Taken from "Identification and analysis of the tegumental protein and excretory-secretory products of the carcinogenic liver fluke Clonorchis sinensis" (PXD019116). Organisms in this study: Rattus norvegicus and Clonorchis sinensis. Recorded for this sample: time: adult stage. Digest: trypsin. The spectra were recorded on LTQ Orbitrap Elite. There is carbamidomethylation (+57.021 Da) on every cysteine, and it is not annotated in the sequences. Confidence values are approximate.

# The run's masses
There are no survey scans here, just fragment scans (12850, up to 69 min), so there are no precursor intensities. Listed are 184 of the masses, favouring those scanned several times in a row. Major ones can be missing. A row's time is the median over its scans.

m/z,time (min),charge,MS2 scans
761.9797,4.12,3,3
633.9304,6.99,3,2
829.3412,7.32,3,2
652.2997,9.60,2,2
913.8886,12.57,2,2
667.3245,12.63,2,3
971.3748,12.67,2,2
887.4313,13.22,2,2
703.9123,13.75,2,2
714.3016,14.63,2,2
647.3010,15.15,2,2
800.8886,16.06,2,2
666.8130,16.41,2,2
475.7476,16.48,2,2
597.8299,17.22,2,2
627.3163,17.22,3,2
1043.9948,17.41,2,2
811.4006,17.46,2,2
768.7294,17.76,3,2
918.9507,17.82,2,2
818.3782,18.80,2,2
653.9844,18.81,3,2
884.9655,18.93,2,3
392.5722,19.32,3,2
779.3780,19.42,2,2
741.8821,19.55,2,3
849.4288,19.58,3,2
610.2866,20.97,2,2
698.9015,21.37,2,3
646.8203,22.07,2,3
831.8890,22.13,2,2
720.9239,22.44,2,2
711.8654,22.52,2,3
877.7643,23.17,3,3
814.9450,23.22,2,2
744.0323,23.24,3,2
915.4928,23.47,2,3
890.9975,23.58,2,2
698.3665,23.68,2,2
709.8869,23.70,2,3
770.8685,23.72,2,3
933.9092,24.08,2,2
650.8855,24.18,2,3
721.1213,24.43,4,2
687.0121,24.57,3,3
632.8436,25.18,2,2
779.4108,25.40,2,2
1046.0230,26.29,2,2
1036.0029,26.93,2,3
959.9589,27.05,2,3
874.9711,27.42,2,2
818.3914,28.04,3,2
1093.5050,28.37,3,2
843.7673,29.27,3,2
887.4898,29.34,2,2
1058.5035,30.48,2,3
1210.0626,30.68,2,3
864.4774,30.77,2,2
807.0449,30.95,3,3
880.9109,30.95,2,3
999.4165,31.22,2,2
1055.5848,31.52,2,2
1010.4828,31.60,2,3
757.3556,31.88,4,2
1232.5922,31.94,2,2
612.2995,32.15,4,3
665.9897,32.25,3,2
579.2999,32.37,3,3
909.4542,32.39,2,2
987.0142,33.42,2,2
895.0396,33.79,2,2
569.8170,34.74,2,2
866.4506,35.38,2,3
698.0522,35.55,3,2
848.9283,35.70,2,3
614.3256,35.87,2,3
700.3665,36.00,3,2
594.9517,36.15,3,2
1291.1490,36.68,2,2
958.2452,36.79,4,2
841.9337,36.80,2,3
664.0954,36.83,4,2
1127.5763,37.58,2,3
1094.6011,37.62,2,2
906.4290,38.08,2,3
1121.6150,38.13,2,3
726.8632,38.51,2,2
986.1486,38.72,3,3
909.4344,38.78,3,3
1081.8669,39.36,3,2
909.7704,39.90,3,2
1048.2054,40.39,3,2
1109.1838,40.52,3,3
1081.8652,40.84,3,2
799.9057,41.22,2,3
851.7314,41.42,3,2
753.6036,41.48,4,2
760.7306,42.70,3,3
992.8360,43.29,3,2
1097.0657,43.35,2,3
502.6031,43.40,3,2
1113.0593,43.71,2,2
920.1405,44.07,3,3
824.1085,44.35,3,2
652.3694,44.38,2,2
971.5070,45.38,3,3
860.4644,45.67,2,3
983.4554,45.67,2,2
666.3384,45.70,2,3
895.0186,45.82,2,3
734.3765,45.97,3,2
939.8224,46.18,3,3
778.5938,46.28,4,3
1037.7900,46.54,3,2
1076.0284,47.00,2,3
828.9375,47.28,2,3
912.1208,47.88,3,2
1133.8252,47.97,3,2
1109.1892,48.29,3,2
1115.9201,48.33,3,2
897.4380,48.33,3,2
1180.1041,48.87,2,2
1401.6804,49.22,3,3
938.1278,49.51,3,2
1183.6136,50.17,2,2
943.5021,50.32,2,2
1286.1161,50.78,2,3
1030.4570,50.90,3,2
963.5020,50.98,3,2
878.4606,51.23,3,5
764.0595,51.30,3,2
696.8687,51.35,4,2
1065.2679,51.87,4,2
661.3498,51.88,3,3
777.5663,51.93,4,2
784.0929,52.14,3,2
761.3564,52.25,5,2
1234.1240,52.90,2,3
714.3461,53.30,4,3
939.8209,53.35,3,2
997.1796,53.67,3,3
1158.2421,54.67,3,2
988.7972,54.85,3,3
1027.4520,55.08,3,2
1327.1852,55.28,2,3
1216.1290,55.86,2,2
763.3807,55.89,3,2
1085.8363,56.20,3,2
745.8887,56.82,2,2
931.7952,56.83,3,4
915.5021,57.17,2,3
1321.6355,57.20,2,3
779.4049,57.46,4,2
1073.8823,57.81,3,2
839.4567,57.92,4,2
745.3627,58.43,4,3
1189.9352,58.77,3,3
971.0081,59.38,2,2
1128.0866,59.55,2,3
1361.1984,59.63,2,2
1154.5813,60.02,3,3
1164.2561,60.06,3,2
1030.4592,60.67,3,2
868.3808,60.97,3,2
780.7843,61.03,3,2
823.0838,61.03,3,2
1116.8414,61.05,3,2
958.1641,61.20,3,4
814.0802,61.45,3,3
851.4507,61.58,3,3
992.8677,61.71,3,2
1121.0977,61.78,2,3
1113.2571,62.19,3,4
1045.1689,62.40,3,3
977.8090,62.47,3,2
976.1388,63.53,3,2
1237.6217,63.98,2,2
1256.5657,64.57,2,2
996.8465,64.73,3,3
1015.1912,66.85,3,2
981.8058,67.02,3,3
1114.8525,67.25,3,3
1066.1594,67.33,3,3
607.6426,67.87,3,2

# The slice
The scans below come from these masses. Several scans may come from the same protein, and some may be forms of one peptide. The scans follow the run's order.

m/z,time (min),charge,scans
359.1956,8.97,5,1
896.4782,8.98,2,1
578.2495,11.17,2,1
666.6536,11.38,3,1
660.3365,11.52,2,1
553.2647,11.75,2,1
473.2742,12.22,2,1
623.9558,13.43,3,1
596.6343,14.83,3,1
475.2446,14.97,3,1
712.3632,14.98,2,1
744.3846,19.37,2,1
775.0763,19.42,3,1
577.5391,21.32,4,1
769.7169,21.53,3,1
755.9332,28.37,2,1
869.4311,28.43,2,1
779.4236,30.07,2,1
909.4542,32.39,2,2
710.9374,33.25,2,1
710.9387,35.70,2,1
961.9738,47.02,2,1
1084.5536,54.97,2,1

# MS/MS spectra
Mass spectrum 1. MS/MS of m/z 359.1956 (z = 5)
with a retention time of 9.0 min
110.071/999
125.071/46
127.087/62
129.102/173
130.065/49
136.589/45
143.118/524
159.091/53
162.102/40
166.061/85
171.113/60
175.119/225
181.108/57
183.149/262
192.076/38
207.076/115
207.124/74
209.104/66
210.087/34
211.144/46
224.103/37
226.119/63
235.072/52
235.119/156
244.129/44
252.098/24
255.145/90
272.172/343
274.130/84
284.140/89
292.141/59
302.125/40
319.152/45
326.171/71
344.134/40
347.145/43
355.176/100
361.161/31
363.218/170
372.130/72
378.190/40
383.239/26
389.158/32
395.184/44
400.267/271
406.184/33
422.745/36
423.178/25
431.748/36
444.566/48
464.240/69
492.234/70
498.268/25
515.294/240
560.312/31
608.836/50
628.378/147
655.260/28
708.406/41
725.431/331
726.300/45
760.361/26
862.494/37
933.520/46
Matched peaks:
* 175.119 = y1
* 272.172 = y2
* 136.589 = y2²⁺
* 400.267 = y3
* 515.294 = y4
* 628.378 = y5
* 725.431 = y6
* 363.218 = y6²⁺
* 862.494 = y7
* 431.748 = y7²⁺
* 933.520 = y8
* 560.312 = y9²⁺
* 608.836 = y10²⁺
* 171.113 = b2
* 255.145 = y2-NH3
* 383.239 = y3-NH3
* 498.268 = y4-NH3
* 708.406 = y6-NH3
* 422.745 = y7-H2O²⁺
* 143.118 = a2
* 181.108 = int(AH-CO)
* 183.149 = int(PI-CO)
* 207.124 = int(PH-CO)
* 209.104 = int(AH)
* 211.144 = int(PI)
* 235.119 = int(PH)
* 244.129 = int(DK)
* 284.140 = int(PW)
* 292.141 = int(GPH)
* 326.171 = int(PID)
* 355.176 = int(PWA)
* 395.184 = int(WAH)
* 406.184 = int(NGPH)
* 492.234 = int(HPWA)
* 110.071 = imm H
* 159.091 = imm W
Likeliest peptide: AVNGPHPWAHPIDKPR, confident

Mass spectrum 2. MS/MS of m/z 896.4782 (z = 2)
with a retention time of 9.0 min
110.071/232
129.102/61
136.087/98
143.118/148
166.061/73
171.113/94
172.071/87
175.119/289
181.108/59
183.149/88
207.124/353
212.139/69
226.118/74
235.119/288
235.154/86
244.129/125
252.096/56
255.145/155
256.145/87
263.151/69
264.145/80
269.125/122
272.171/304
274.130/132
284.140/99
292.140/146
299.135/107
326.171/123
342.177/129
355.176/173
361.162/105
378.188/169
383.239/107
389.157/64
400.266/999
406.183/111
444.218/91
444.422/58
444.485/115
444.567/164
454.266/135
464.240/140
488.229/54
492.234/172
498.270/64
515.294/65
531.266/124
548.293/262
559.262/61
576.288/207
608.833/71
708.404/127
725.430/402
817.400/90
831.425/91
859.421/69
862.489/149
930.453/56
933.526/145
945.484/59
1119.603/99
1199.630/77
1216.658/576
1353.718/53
The same neutral mass as scan 1, in a different charge state and at about the same time. The peaks in common include scan 1's y1, y2, y3, y4, y6, y7, y8 and y10²⁺.
Matched peaks:
* 175.119 = y1
* 272.171 = y2
* 400.266 = y3
* 515.294 = y4
* 725.430 = y6
* 862.489 = y7
* 933.526 = y8
* 1119.603 = y9
* 1216.658 = y10
* 608.833 = y10²⁺
* 1353.718 = y11
* 171.113 = b2
* 342.177 = b4
* 576.288 = b6
* 859.421 = b8
* 930.453 = b9
* 255.145 = y2-NH3
* 383.239 = y3-NH3
* 498.270 = y4-NH3
* 708.404 = y6-NH3
* 1199.630 = y10-NH3
* 559.262 = b6-NH3
* 143.118 = a2
* 548.293 = a6
* 831.425 = a8
* 172.071 = int(NG)
* 207.124 = int(PH-CO)
* 235.119 = int(PH)
* 244.129 = int(DK)
* 256.145 = int(PW-CO)
* 269.125 = int(NGP)
* 284.140 = int(PW)
* 292.140 = int(GPH)
* 326.171 = int(PID)
* 355.176 = int(PWA)
* 406.183 = int(NGPH)
* 454.266 = int(PIDK)
* 492.234 = int(HPWA)
* 110.071 = imm H
Likeliest peptide: AVNGPHPWAHPIDKPR, confident

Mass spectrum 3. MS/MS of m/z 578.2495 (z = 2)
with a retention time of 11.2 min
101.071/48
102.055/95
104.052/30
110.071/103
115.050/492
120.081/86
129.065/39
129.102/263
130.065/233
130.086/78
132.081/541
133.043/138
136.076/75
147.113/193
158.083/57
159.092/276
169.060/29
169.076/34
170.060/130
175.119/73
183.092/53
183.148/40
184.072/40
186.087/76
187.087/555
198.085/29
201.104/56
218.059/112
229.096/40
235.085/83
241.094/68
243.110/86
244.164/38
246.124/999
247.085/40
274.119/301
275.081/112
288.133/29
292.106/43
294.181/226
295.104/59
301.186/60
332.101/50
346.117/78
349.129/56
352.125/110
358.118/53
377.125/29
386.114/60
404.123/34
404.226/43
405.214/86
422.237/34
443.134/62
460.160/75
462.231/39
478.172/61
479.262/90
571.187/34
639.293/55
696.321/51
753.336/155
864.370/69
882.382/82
Matched peaks:
* 147.113 = y1
* 294.181 = y2
* 422.237 = y3
* 479.262 = y4
* 639.293 = y5
* 696.321 = y6
* 753.336 = y7
* 882.382 = y8
* 274.119 = b2
* 129.102 = y1-H2O
* 130.086 = y1-NH3
* 404.226 = y3-H2O
* 405.214 = y3-NH3
* 462.231 = y4-NH3
* 864.370 = y8-H2O
* 246.124 = a2
* 275.081 = int(GGC)
* 332.101 = int(GGCG)
* 346.117 = int(CGQ)
* 404.123 = int(EGGC)
* 101.071 = imm Q
* 102.055 = imm E
* 120.081 = imm F
* 133.043 = imm C(cam)
* 159.092 = imm W
Likeliest peptide: SWEGGCGQFK, confident

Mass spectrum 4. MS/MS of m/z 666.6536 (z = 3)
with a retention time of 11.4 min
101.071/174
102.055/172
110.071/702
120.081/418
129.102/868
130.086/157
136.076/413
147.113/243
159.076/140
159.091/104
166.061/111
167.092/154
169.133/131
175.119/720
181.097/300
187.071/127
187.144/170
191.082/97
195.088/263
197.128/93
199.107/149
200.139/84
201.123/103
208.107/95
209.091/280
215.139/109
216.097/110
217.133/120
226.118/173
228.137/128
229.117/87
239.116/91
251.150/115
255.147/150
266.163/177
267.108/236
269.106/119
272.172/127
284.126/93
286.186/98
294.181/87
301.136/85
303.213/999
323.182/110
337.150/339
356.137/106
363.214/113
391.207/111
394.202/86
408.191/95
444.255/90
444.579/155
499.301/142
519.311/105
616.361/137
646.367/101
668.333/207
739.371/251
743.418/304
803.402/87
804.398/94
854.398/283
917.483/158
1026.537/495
Matched peaks:
* 175.119 = y1
* 303.213 = y2
* 668.333 = y5
* 739.371 = y6
* 854.398 = y7
* 408.191 = b6²⁺
* 286.186 = y2-NH3
* 102.055 = imm E
* 110.071 = imm H
* 120.081 = imm F
* 136.076 = imm Y
Likeliest peptide: KIHECFSELDASYDKR, probable

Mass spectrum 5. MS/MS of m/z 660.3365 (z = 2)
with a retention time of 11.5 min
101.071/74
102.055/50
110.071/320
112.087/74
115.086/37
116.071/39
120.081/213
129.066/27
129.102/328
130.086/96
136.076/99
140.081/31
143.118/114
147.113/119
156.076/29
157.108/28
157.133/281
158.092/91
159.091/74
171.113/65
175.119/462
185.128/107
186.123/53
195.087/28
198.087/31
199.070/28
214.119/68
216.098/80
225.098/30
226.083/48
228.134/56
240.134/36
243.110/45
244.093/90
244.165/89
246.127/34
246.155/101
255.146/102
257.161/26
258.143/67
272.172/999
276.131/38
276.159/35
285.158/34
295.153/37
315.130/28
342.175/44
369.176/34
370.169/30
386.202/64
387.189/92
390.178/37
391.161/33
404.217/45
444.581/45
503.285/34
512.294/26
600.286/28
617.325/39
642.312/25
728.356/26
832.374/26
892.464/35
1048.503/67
Matched peaks:
* 147.113 = y1
* 276.159 = y2
* 404.217 = y3
* 503.285 = y4
* 617.325 = y5
* 892.464 = y7
* 185.128 = b2
* 129.102 = y1-H2O
* 130.086 = y1-NH3
* 258.143 = y2-H2O
* 386.202 = y3-H2O
* 387.189 = y3-NH3
* 728.356 = y6-NH3
* 157.133 = a2
* 390.178 = int(FQN)
* 391.161 = int(NEF)
* 101.071 = imm Q
* 102.055 = imm E
* 120.081 = imm F
Likeliest peptide: ALNEFQNVQEK, confident

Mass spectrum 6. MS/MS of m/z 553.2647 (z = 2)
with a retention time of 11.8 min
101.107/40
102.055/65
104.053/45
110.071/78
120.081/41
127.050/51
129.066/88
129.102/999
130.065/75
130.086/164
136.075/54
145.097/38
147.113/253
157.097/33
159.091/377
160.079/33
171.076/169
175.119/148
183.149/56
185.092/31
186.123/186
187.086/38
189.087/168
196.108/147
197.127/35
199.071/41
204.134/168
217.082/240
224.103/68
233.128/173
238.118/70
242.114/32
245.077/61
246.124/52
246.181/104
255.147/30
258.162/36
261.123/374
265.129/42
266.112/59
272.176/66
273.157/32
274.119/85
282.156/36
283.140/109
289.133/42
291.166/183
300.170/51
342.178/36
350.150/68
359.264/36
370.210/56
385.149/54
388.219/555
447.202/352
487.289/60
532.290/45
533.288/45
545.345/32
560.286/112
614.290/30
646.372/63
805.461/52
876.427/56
Matched peaks:
* 147.113 = y1
* 204.134 = y2
* 291.166 = y3
* 388.219 = y4
* 487.289 = y5
* 217.082 = b2
* 129.102 = y1-H2O
* 130.086 = y1-NH3
* 186.123 = y2-H2O
* 273.157 = y3-H2O
* 370.210 = y4-H2O
* 199.071 = b2-H2O
* 189.087 = a2
* 224.103 = int(PSG-H2O)
* 242.114 = int(PSG)
* 101.107 = imm K
* 102.055 = imm E
* 159.091 = imm W
Likeliest peptide: TDESWVPSGK, confident

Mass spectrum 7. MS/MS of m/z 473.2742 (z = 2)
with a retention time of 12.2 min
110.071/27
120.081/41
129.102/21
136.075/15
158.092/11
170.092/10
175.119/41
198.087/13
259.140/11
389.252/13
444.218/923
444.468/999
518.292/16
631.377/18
Matched peaks:
* 175.119 = y1
* 389.252 = y3
* 518.292 = y4
* 631.377 = y5
* 158.092 = y1-NH3
* 259.140 = y2-NH3
* 198.087 = b2-H2O
Likeliest peptide: QSVLEITR, probable

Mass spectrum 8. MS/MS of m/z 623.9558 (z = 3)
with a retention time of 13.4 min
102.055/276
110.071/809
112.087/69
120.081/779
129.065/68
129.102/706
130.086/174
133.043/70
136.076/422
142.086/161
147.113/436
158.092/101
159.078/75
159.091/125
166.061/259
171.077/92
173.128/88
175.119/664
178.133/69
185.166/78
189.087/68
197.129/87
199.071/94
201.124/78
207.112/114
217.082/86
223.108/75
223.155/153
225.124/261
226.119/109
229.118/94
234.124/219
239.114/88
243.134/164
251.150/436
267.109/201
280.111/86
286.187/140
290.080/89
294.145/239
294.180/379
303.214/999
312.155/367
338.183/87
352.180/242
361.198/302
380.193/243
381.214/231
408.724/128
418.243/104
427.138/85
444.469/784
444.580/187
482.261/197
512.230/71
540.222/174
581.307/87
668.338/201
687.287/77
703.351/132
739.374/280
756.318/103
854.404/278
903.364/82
Compared with scan 4, the neutral mass is about 128.09 Da lighter. Recurring here: scan 4's y1, y2, y5, y6 and y7.
Matched peaks:
* 175.119 = y1
* 303.214 = y2
* 418.243 = y3
* 581.307 = y4
* 668.338 = y5
* 739.374 = y6
* 854.404 = y7
* 251.150 = b2
* 380.193 = b3
* 540.222 = b4
* 687.287 = b5
* 903.364 = b7
* 158.092 = y1-NH3
* 286.187 = y2-NH3
* 756.318 = b6-H2O
* 223.155 = a2
* 512.230 = a4
* 159.078 = int(AS)
* 189.087 = int(SE-CO)
* 199.071 = int(SE-H2O)
* 201.124 = int(LD-CO)
* 217.082 = int(SE)
* 225.124 = int(EL-H2O)
* 229.118 = int(LD)
* 239.114 = int(HE-CO)
* 243.134 = int(EL)
* 267.109 = int(HE)
* 290.080 = int(EC)
* 427.138 = int(HEC)
* 102.055 = imm E
* 110.071 = imm H
* 112.087 = imm R-NH3
* 120.081 = imm F
* 133.043 = imm C(cam)
* 136.076 = imm Y
Likeliest peptide: IHECFSELDASYDKR, confident

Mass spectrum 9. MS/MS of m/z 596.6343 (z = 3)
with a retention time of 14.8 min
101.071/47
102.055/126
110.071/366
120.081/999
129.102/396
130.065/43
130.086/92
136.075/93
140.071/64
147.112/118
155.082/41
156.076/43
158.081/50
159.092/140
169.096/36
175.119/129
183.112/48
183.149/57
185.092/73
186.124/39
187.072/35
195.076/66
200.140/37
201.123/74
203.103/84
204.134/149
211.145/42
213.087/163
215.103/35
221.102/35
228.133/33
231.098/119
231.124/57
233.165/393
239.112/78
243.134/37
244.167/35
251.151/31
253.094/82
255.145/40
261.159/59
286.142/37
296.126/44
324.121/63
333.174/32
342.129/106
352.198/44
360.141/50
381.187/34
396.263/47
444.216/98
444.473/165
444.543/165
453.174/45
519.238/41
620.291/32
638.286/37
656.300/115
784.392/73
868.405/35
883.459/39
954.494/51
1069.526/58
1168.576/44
Matched peaks:
* 147.112 = y1
* 204.134 = y2
* 333.174 = y3
* 519.238 = y5
* 656.300 = y6
* 784.392 = y7
* 883.459 = y8
* 954.494 = y9
* 1069.526 = y10
* 261.159 = b2
* 620.291 = b5
* 129.102 = y1-H2O
* 130.086 = y1-NH3
* 186.124 = y2-H2O
* 638.286 = y6-H2O
* 233.165 = a2
* 187.072 = int(DA)
* 203.103 = int(ET-CO)
* 213.087 = int(ET-H2O)
* 215.103 = int(VD)
* 231.098 = int(ET)
* 243.134 = int(IE)
* 253.094 = int(HD)
* 342.129 = int(ETE-H2O)
* 360.141 = int(ETE)
* 381.187 = int(KHD)
* 453.174 = int(HDAE)
* 102.055 = imm E
* 110.071 = imm H
* 120.081 = imm F
Likeliest peptide: FIETEVDAVKHDAEGK, confident

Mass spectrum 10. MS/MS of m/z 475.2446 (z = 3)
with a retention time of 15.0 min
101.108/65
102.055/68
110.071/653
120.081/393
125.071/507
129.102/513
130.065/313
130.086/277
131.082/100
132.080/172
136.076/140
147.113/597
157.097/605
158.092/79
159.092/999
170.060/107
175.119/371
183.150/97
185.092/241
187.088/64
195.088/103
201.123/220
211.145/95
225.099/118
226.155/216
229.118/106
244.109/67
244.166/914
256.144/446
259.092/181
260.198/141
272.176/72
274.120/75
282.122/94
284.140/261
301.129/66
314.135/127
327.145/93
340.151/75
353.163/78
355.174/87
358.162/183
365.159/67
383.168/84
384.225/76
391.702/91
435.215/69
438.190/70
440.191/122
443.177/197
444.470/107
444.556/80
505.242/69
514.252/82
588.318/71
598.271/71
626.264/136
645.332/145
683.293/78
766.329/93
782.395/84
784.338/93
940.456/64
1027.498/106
Matched peaks:
* 147.113 = y1
* 244.166 = y2
* 588.318 = y5
* 645.332 = y6
* 782.395 = y7
* 391.702 = y7²⁺
* 435.215 = y8²⁺
* 940.456 = y9
* 1027.498 = y10
* 514.252 = y10²⁺
* 211.145 = b2
* 129.102 = y1-H2O
* 130.086 = y1-NH3
* 226.155 = y2-H2O
* 384.225 = y4-H2O
* 505.242 = y10-H2O²⁺
* 183.150 = a2
* 282.122 = int(SHG)
* 301.129 = int(GWG)
* 383.168 = int(SASH)
* 438.190 = int(HGWG)
* 101.108 = imm K
* 110.071 = imm H
* 159.092 = imm W
Likeliest peptide: IPWSASHGWGTPK, confident

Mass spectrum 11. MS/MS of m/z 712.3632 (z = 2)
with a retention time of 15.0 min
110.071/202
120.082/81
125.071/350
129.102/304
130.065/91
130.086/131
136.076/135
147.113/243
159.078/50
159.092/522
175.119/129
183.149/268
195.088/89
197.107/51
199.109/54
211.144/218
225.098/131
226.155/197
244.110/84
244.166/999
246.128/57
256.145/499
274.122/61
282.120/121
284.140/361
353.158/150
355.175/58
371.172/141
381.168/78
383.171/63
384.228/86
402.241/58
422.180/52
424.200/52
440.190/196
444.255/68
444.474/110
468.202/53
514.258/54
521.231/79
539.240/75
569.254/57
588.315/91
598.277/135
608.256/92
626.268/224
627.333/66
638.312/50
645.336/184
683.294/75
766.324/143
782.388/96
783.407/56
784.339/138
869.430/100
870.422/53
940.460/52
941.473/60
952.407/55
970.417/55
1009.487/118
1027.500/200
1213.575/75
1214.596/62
Same neutral mass as scan 10, in a different charge state and at about the same time. Shared peaks include scan 10's y1, y2, y5, y6, y7, y9, y10 and y10²⁺.
Matched peaks:
* 147.113 = y1
* 244.166 = y2
* 402.241 = y4
* 588.315 = y5
* 645.336 = y6
* 782.388 = y7
* 869.430 = y8
* 940.460 = y9
* 1027.500 = y10
* 514.258 = y10²⁺
* 1213.575 = y11
* 211.144 = b2
* 129.102 = y1-H2O
* 130.086 = y1-NH3
* 226.155 = y2-H2O
* 384.228 = y4-H2O
* 627.333 = y6-H2O
* 1009.487 = y10-H2O
* 598.277 = y11-H2O²⁺
* 183.149 = a2
* 159.078 = int(SA)
* 195.088 = int(HG)
* 199.109 = int(TP)
* 225.098 = int(SH)
* 244.110 = int(GW)
* 256.145 = int(PW-CO)
* 282.120 = int(SHG)
* 284.140 = int(PW)
* 353.158 = int(ASHG)
* 371.172 = int(PWS)
* 381.168 = int(HGW)
* 383.171 = int(SASH)
* 468.202 = int(SHGW)
* 110.071 = imm H
* 159.092 = imm W
Likeliest peptide: IPWSASHGWGTPK, confident

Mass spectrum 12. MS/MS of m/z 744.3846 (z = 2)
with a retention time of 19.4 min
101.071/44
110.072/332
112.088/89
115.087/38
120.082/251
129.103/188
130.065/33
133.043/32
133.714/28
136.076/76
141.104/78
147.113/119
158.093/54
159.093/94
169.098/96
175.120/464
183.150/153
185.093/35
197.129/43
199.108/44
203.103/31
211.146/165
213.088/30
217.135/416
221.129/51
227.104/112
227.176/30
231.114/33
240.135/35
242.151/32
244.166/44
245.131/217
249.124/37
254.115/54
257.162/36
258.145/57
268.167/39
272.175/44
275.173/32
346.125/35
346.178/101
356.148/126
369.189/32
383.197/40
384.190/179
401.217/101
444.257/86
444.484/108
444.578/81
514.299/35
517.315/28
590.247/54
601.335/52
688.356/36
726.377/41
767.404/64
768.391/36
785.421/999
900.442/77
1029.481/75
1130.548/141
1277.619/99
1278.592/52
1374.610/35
Matched peaks:
* 175.120 = y1
* 401.217 = y3
* 514.299 = y4
* 601.335 = y5
* 688.356 = y6
* 785.421 = y7
* 900.442 = y8
* 1029.481 = y9
* 1130.548 = y10
* 1277.619 = y11
* 211.146 = b2
* 158.093 = y1-NH3
* 383.197 = y3-H2O
* 384.190 = y3-NH3
* 767.404 = y7-H2O
* 768.391 = y7-NH3
* 183.150 = a2
* 185.093 = int(PS)
* 199.108 = int(PE-CO)
* 213.088 = int(DP)
* 217.135 = int(PF-CO)
* 221.129 = int(FT-CO)
* 227.104 = int(PE)
* 231.114 = int(FT-H2O)
* 245.131 = int(PF)
* 249.124 = int(FT)
* 346.125 = int(TED)
* 346.178 = int(PFT)
* 590.247 = int(PFTED)
* 112.088 = imm R-NH3
* 120.082 = imm F
Likeliest peptide: IPFTEDPSSLPER, confident

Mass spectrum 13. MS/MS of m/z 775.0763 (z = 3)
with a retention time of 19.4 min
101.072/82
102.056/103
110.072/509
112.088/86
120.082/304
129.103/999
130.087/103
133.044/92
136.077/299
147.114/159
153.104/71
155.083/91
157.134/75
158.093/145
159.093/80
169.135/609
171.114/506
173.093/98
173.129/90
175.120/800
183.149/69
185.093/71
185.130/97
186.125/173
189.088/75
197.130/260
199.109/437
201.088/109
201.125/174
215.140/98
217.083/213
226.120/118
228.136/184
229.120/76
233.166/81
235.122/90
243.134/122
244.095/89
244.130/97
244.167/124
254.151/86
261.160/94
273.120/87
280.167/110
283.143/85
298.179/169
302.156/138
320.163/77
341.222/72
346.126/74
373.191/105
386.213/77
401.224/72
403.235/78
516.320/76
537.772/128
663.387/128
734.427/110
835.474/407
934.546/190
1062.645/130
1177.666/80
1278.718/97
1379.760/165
Matched peaks:
* 175.120 = y1
* 403.235 = y3
* 516.320 = y4
* 663.387 = y5
* 734.427 = y6
* 835.474 = y7
* 934.546 = y8
* 1062.645 = y9
* 1177.666 = y10
* 1278.718 = y11
* 1379.760 = y12
* 199.109 = b2
* 298.179 = b3
* 158.093 = y1-NH3
* 386.213 = y3-NH3
* 280.167 = b3-H2O
* 171.114 = a2
* 320.163 = int(TAF)
* 346.126 = int(TDE)
* 102.056 = imm E
* 112.088 = imm R-NH3
* 120.082 = imm F
Likeliest peptide: TPVTDEDGKTTDKVTAFIVER isolated at M+1, confident

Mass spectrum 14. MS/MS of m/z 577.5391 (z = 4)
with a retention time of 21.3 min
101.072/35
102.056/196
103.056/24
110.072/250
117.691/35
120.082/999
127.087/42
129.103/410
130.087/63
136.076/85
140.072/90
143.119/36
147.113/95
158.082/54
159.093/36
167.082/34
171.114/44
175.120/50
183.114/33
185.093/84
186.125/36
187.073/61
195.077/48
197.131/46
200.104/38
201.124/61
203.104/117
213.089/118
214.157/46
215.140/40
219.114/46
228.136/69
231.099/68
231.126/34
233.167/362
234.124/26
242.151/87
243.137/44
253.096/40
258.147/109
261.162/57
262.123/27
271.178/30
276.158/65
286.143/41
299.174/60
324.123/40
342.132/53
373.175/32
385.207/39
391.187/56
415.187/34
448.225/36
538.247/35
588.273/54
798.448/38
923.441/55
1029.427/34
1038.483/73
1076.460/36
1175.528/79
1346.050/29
Against scan 9, this peptide measures about 519.25 Da heavier. Shared peaks include that scan's b2 and y1. Moved by the same mass: scan 9's y5 to 1038.483 (y9 here), y6 to 1175.528 (y10 here).
Matched peaks:
* 147.113 = y1
* 276.158 = y2
* 391.187 = y3
* 538.247 = y4
* 923.441 = y8
* 1038.483 = y9
* 1175.528 = y10
* 588.273 = y10²⁺
* 261.162 = b2
* 129.103 = y1-H2O
* 130.087 = y1-NH3
* 258.147 = y2-H2O
* 373.175 = y3-H2O
* 233.167 = a2
* 143.119 = int(AV-CO)
* 171.114 = int(AV)
* 186.125 = int(GK)
* 187.073 = int(DA)
* 203.104 = int(ET-CO)
* 213.089 = int(ET-H2O)
* 215.140 = int(IE-CO)
* 231.099 = int(ET)
* 243.137 = int(IE)
* 253.096 = int(HD)
* 286.143 = int(VDA)
* 385.207 = int(VDAV)
* 415.187 = int(EVDA)
* 448.225 = int(GKFD)
* 102.056 = imm E
* 110.072 = imm H
* 120.082 = imm F
Likeliest peptide: FIETEVDAVKHDAEGKFDEK, probable

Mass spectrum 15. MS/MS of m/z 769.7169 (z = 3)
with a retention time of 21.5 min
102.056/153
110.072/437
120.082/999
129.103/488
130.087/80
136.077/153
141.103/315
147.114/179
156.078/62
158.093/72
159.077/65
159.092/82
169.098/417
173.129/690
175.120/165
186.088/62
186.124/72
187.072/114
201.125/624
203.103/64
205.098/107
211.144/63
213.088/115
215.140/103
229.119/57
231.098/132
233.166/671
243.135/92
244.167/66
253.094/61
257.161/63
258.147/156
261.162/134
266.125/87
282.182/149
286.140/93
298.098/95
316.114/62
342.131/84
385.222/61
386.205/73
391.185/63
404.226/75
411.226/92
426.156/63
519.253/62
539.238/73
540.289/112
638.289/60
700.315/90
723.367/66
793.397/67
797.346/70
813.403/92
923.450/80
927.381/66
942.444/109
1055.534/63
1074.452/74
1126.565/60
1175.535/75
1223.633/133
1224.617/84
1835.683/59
Same neutral mass as scan 14, at another charge and at about the same time. Recurring here: that scan's b2, y1, y3, y8 and y10.
Matched peaks:
* 147.114 = y1
* 391.185 = y3
* 723.367 = y6
* 923.450 = y8
* 1175.535 = y10
* 261.162 = b2
* 129.103 = y1-H2O
* 130.087 = y1-NH3
* 258.147 = y2-H2O
* 233.166 = a2
* 286.140 = int(VDA)
* 316.114 = int(DAE)
* 386.205 = int(AEGK)
* 102.056 = imm E
* 110.072 = imm H
* 120.082 = imm F
Likeliest peptide: FIETEVDAVKHDAEGKFDEK, probable

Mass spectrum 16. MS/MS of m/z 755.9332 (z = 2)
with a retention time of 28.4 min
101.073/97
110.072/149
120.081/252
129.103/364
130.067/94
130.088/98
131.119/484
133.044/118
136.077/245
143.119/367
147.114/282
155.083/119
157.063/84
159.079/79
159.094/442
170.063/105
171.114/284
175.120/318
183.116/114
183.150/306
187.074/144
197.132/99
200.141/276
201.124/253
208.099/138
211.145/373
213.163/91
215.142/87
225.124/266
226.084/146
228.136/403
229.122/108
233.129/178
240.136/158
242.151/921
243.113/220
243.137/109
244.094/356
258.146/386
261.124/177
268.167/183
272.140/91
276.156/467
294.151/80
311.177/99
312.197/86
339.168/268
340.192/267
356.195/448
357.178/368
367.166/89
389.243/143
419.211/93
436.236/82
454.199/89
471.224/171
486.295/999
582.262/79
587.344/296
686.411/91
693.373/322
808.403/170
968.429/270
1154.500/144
Matched peaks:
* 147.114 = y1
* 276.156 = y2
* 389.243 = y3
* 486.295 = y4
* 587.344 = y5
* 686.411 = y6
* 242.151 = b2
* 356.195 = b3
* 129.103 = y1-H2O
* 130.088 = y1-NH3
* 258.146 = y2-H2O
* 225.124 = b2-NH3
* 339.168 = b3-NH3
* 357.178 = int(LQD)
* 471.224 = int(NLQD)
* 101.073 = imm Q
Likeliest peptide: LQNLQDIVTPLEK, confident

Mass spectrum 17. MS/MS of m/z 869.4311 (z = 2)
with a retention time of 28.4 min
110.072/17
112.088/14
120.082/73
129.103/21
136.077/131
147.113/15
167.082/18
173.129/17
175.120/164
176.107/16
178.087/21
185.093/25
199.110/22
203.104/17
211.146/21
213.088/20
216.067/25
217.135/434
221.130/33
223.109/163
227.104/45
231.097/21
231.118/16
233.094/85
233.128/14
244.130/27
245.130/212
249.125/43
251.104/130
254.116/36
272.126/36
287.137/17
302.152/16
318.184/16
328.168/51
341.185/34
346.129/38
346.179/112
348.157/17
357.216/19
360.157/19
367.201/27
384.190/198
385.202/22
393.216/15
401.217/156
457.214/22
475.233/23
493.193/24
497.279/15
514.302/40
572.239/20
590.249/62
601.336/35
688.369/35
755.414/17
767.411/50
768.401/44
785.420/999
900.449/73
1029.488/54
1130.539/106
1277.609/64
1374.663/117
Against scan 12, this peptide measures about 250.09 Da heavier. Recurring here: that scan's y4, y5, y6, y7, y8, y9, y10 and y11.
Matched peaks:
* 175.120 = y1
* 401.217 = y3
* 514.302 = y4
* 601.336 = y5
* 688.369 = y6
* 785.420 = y7
* 393.216 = y7²⁺
* 900.449 = y8
* 1029.488 = y9
* 1130.539 = y10
* 1277.609 = y11
* 1374.663 = y12
* 251.104 = b2
* 287.137 = y2-NH3
* 384.190 = y3-NH3
* 497.279 = y4-NH3
* 767.411 = y7-H2O
* 768.401 = y7-NH3
* 233.094 = b2-H2O
* 346.179 = b3-H2O
* 223.109 = a2
* 167.082 = int(PS-H2O)
* 185.093 = int(PS)
* 199.110 = int(PE-CO)
* 203.104 = int(TE-CO)
* 211.146 = int(IP)
* 213.088 = int(DP)
* 217.135 = int(PF-CO)
* 221.130 = int(FT-CO)
* 227.104 = int(PE)
* 231.097 = int(TE)
* 245.130 = int(PF)
* 249.125 = int(FT)
* 254.116 = int(PSS-H2O)
* 272.126 = int(PSS)
* 346.129 = int(TED)
* 493.193 = int(FTED)
* 590.249 = int(PFTED)
* 112.088 = imm R-NH3
* 120.082 = imm F
* 136.077 = imm Y
Likeliest peptide: YSIPFTEDPSSLPER, confident

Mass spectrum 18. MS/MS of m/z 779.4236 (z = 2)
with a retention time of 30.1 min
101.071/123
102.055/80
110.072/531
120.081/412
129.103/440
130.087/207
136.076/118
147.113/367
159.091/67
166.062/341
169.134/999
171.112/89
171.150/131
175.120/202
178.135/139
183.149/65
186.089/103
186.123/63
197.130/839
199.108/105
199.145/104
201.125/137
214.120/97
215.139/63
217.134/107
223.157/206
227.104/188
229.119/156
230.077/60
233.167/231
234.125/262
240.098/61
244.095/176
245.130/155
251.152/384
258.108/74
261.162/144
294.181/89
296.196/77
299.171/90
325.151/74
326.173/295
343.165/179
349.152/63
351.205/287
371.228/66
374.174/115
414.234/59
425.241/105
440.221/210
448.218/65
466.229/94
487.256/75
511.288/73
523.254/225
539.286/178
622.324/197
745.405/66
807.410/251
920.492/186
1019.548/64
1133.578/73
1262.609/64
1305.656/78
Matched peaks:
* 147.113 = y1
* 294.181 = y2
* 351.205 = y3
* 466.229 = y4
* 523.254 = y5
* 622.324 = y6
* 807.410 = y8
* 920.492 = y9
* 1019.548 = y10
* 197.130 = b2
* 296.196 = b3
* 425.241 = b4
* 539.286 = b5
* 129.103 = y1-H2O
* 130.087 = y1-NH3
* 448.218 = y4-H2O
* 169.134 = a2
* 511.288 = a5
* 171.112 = int(LG)
* 186.089 = int(GQ)
* 186.123 = int(NV-CO)
* 201.125 = int(VE-CO)
* 214.120 = int(NV)
* 229.119 = int(VE)
* 230.077 = int(GDG)
* 244.095 = int(EN)
* 299.171 = int(LGQ)
* 325.151 = int(VEN-H2O)
* 326.173 = int(PVE)
* 343.165 = int(VEN)
* 101.071 = imm Q
* 102.055 = imm E
* 120.081 = imm F
Likeliest peptide: VPVENVLGQVGDGFK, confident

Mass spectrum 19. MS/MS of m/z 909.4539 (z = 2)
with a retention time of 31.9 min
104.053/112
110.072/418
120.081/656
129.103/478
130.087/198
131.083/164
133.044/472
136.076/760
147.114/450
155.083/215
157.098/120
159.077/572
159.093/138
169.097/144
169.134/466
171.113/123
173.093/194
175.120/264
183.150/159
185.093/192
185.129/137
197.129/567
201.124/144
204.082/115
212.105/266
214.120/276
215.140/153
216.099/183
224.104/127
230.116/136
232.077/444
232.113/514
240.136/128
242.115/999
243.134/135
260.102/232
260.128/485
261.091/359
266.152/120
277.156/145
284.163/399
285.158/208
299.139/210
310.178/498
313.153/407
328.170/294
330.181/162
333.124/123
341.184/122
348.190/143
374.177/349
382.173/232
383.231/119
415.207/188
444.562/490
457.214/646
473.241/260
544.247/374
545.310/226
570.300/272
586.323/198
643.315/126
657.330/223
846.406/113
Matched peaks:
* 147.114 = y1
* 310.178 = y2
* 473.241 = y3
* 586.323 = y4
* 846.406 = y6
* 159.077 = b2
* 260.128 = b3
* 129.103 = y1-H2O
* 130.087 = y1-NH3
* 242.115 = b3-H2O
* 313.153 = b4-H2O
* 131.083 = a2
* 212.105 = int(GTA-H2O)
* 230.116 = int(GTA)
* 266.152 = int(VSP-H2O)
* 284.163 = int(VSP)
* 328.170 = int(PVM)
* 333.124 = int(TAC)
* 374.177 = int(MEL)
* 383.231 = int(VVSP)
* 457.214 = int(PVME)
* 570.300 = int(PVMEL)
* 104.053 = imm M
* 133.044 = imm C(cam)
* 136.076 = imm Y
Likeliest peptide: TGTACVVSPVMELYYK, probable

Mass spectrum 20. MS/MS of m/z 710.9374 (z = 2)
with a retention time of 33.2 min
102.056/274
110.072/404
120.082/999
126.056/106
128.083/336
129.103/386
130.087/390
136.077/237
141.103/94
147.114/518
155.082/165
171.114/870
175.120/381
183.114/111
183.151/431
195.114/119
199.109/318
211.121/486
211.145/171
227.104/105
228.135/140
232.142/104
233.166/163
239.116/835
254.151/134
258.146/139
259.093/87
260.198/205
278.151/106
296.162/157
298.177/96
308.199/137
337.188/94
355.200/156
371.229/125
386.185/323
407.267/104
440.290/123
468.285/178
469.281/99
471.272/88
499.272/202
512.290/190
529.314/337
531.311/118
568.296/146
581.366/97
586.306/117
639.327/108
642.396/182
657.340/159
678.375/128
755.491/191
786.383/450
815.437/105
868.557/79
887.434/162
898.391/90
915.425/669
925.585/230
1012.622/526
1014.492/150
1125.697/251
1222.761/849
Matched peaks:
* 175.120 = y1
* 529.314 = y5
* 642.396 = y6
* 755.491 = y7
* 868.557 = y8
* 925.585 = y9
* 1012.622 = y10
* 1125.697 = y11
* 1222.761 = y12
* 199.109 = b2
* 296.162 = b3
* 512.290 = y5-NH3
* 278.151 = b3-H2O
* 171.114 = a2
* 254.151 = int(PGV)
* 258.146 = int(LSG)
* 298.177 = int(PLS)
* 308.199 = int(PPL)
* 355.200 = int(PLSG)
* 371.229 = int(LSGL)
* 468.285 = int(PLSGL)
* 581.366 = int(PLSGLI)
Likeliest peptide: TPPLSGLILPGVTR, confident

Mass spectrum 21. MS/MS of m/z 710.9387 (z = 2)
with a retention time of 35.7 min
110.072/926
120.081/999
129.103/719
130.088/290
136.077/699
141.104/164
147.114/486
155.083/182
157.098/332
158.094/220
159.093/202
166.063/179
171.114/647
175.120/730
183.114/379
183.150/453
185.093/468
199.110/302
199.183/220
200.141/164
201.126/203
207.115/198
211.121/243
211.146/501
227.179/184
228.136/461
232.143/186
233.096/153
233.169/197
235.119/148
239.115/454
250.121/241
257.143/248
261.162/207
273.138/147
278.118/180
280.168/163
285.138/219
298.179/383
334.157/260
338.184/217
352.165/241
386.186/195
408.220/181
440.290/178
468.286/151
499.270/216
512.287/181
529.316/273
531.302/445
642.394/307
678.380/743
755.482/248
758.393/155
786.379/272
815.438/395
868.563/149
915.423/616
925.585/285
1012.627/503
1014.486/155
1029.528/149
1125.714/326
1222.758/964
Same precursor as scan 20, but 2 min later. The peaks in common include scan 20's y5, y6, y7, y8, y9, y10, y11 and y12.
Matched peaks:
* 175.120 = y1
* 529.316 = y5
* 642.394 = y6
* 755.482 = y7
* 868.563 = y8
* 925.585 = y9
* 1012.627 = y10
* 1125.714 = y11
* 1222.758 = y12
* 199.110 = b2
* 158.094 = y1-NH3
* 512.287 = y5-NH3
* 171.114 = a2
* 280.168 = int(PLS-H2O)
* 298.179 = int(PLS)
* 468.286 = int(PLSGL)
Likeliest peptide: TPPLSGLILPGVTR, confident

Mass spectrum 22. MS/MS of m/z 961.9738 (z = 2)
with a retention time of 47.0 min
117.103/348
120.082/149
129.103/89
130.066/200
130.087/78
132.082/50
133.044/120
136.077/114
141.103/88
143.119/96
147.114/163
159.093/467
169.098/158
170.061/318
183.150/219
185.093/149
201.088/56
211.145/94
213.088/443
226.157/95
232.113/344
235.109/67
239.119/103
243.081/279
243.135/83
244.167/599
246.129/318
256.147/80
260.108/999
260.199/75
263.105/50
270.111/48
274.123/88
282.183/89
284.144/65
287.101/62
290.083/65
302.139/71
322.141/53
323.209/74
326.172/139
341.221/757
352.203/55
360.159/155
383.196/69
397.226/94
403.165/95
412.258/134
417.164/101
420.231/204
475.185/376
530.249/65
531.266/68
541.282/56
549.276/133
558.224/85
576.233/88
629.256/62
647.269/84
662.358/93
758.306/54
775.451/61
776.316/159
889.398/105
Matched peaks:
* 147.114 = y1
* 260.199 = y2
* 420.231 = y3
* 549.276 = y4
* 662.358 = y5
* 775.451 = y6
* 260.108 = b2
* 129.103 = y1-H2O
* 130.087 = y1-NH3
* 531.266 = y4-H2O
* 232.113 = a2
* 302.139 = int(TAE)
* 326.172 = int(LPD)
* 360.159 = int(PDF)
* 403.165 = int(LEC)
* 417.164 = int(DTAE)
* 475.185 = int(PDFD)
* 576.233 = int(PDFDT)
* 647.269 = int(PDFDTA)
* 120.082 = imm F
* 133.044 = imm C(cam)
Likeliest peptide: VCLPDFDTAELLECIK, probable

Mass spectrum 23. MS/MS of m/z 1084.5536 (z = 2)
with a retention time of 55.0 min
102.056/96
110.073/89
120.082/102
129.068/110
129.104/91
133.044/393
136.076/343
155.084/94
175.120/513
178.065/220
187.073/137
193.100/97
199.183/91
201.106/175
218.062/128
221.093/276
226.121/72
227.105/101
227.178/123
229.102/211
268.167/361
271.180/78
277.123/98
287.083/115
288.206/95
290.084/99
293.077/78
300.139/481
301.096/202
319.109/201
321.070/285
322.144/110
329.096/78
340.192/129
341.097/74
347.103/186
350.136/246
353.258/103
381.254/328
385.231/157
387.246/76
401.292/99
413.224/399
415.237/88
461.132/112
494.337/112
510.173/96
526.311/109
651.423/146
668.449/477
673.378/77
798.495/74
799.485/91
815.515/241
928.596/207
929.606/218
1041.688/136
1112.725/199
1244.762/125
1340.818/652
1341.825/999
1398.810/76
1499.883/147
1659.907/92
Matched peaks:
* 175.120 = y1
* 288.206 = y2
* 401.292 = y3
* 668.449 = y6
* 815.515 = y7
* 928.596 = y8
* 1041.688 = y9
* 1112.725 = y10
* 1340.818 = y12
* 221.093 = b2
* 350.136 = b3
* 510.173 = b4
* 271.180 = y2-NH3
* 651.423 = y6-NH3
* 798.495 = y7-NH3
* 193.100 = a2
* 322.144 = a3
* 268.167 = int(PGL)
* 300.139 = int(PMA)
* 301.096 = int(CGT-H2O)
* 319.109 = int(CGT)
* 329.096 = int(GEC-H2O)
* 347.103 = int(GEC)
* 381.254 = int(PGLL)
* 413.224 = int(PMAI)
* 415.237 = int(IFPG)
* 494.337 = int(PGLLL)
* 526.311 = int(PMAII)
* 673.378 = int(PMAIIF)
* 102.056 = imm E
* 120.082 = imm F
* 133.044 = imm C(cam)
* 136.076 = imm Y
* 929.606 = y8 isotope
* 1341.825 = y12 isotope
Likeliest peptide: YGECCGTPMAIIFPGLLLR, confident

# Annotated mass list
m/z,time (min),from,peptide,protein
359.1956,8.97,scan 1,AVNGPHPWAHPIDKPR,Branched-chain-amino-acid aminotransferase (A0A8T1MR01)
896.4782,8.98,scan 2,AVNGPHPWAHPIDKPR,Branched-chain-amino-acid aminotransferase (A0A8T1MR01)
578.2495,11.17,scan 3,SWEGGCGQFK,Branched-chain-amino-acid aminotransferase (A0A8T1MR01)
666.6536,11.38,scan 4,KIHECFSELDASYDKR,"Very long-chain specific acyl-CoA dehydrogenase, mitochondrial (A0A8T1MDJ3)"
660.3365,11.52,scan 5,ALNEFQNVQEK,"Very long-chain specific acyl-CoA dehydrogenase, mitochondrial (A0A8T1MDJ3)"
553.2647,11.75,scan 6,TDESWVPSGK,Branched-chain-amino-acid aminotransferase (A0A8T1MR01)
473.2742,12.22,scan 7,QSVLEITR,Branched-chain-amino-acid aminotransferase (A0A8T1MR01)
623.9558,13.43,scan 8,IHECFSELDASYDKR,"Very long-chain specific acyl-CoA dehydrogenase, mitochondrial (A0A8T1MDJ3)"
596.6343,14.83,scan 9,FIETEVDAVKHDAEGK,"Very long-chain specific acyl-CoA dehydrogenase, mitochondrial (A0A8T1MDJ3)"
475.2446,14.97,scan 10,IPWSASHGWGTPK,Branched-chain-amino-acid aminotransferase (A0A8T1MR01)
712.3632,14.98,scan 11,IPWSASHGWGTPK,Branched-chain-amino-acid aminotransferase (A0A8T1MR01)
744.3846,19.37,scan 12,IPFTEDPSSLPER,Branched-chain-amino-acid aminotransferase (A0A8T1MR01)
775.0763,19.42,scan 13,TPVTDEDGKTTDKVTAFIVER isolated at M+1,"Very long-chain specific acyl-CoA dehydrogenase, mitochondrial (A0A8T1MDJ3)"
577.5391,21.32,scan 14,FIETEVDAVKHDAEGKFDEK,"Very long-chain specific acyl-CoA dehydrogenase, mitochondrial (A0A8T1MDJ3)"
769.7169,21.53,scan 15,FIETEVDAVKHDAEGKFDEK,"Very long-chain specific acyl-CoA dehydrogenase, mitochondrial (A0A8T1MDJ3)"
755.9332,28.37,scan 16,LQNLQDIVTPLEK,"Very long-chain specific acyl-CoA dehydrogenase, mitochondrial (A0A8T1MDJ3)"
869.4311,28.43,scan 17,YSIPFTEDPSSLPER,Branched-chain-amino-acid aminotransferase (A0A8T1MR01)
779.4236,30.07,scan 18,VPVENVLGQVGDGFK,"Very long-chain specific acyl-CoA dehydrogenase, mitochondrial (A0A8T1MDJ3)"
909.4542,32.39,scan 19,TGTACVVSPVMELYYK,Branched-chain-amino-acid aminotransferase (A0A8T1MR01)
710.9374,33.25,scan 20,TPPLSGLILPGVTR,Branched-chain-amino-acid aminotransferase (A0A8T1MR01)
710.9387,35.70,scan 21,TPPLSGLILPGVTR,Branched-chain-amino-acid aminotransferase (A0A8T1MR01)
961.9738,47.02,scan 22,VCLPDFDTAELLECIK,Branched-chain-amino-acid aminotransferase (A0A8T1MR01)
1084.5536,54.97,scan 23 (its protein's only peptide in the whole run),YGECCGTPMAIIFPGLLLR,PLAC8-like protein 1 (G7Y7H8) (rests on one peptide)

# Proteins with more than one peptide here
- Scans 1, 2, 3, 6, 7, 10, 11, 12, 17, 19, 20, 21 and 22: 10 peptides of Branched-chain-amino-acid aminotransferase (CSKR_103937, A0A8T1MR01). These scans cover residues 86-98, 153-168, 173-182, 238-247, 303-324, 356-371, 375-389 and 400-415 of its 415 residues.
- Scans 4, 5, 8, 9, 13, 14, 15, 16 and 18: 8 peptides of Very long-chain specific acyl-CoA dehydrogenase, mitochondrial (CSKR_113517, A0A8T1MDJ3). These scans cover residues 70-102, 236-256, 287-301, 342-352 and 576-591 of its 617 residues.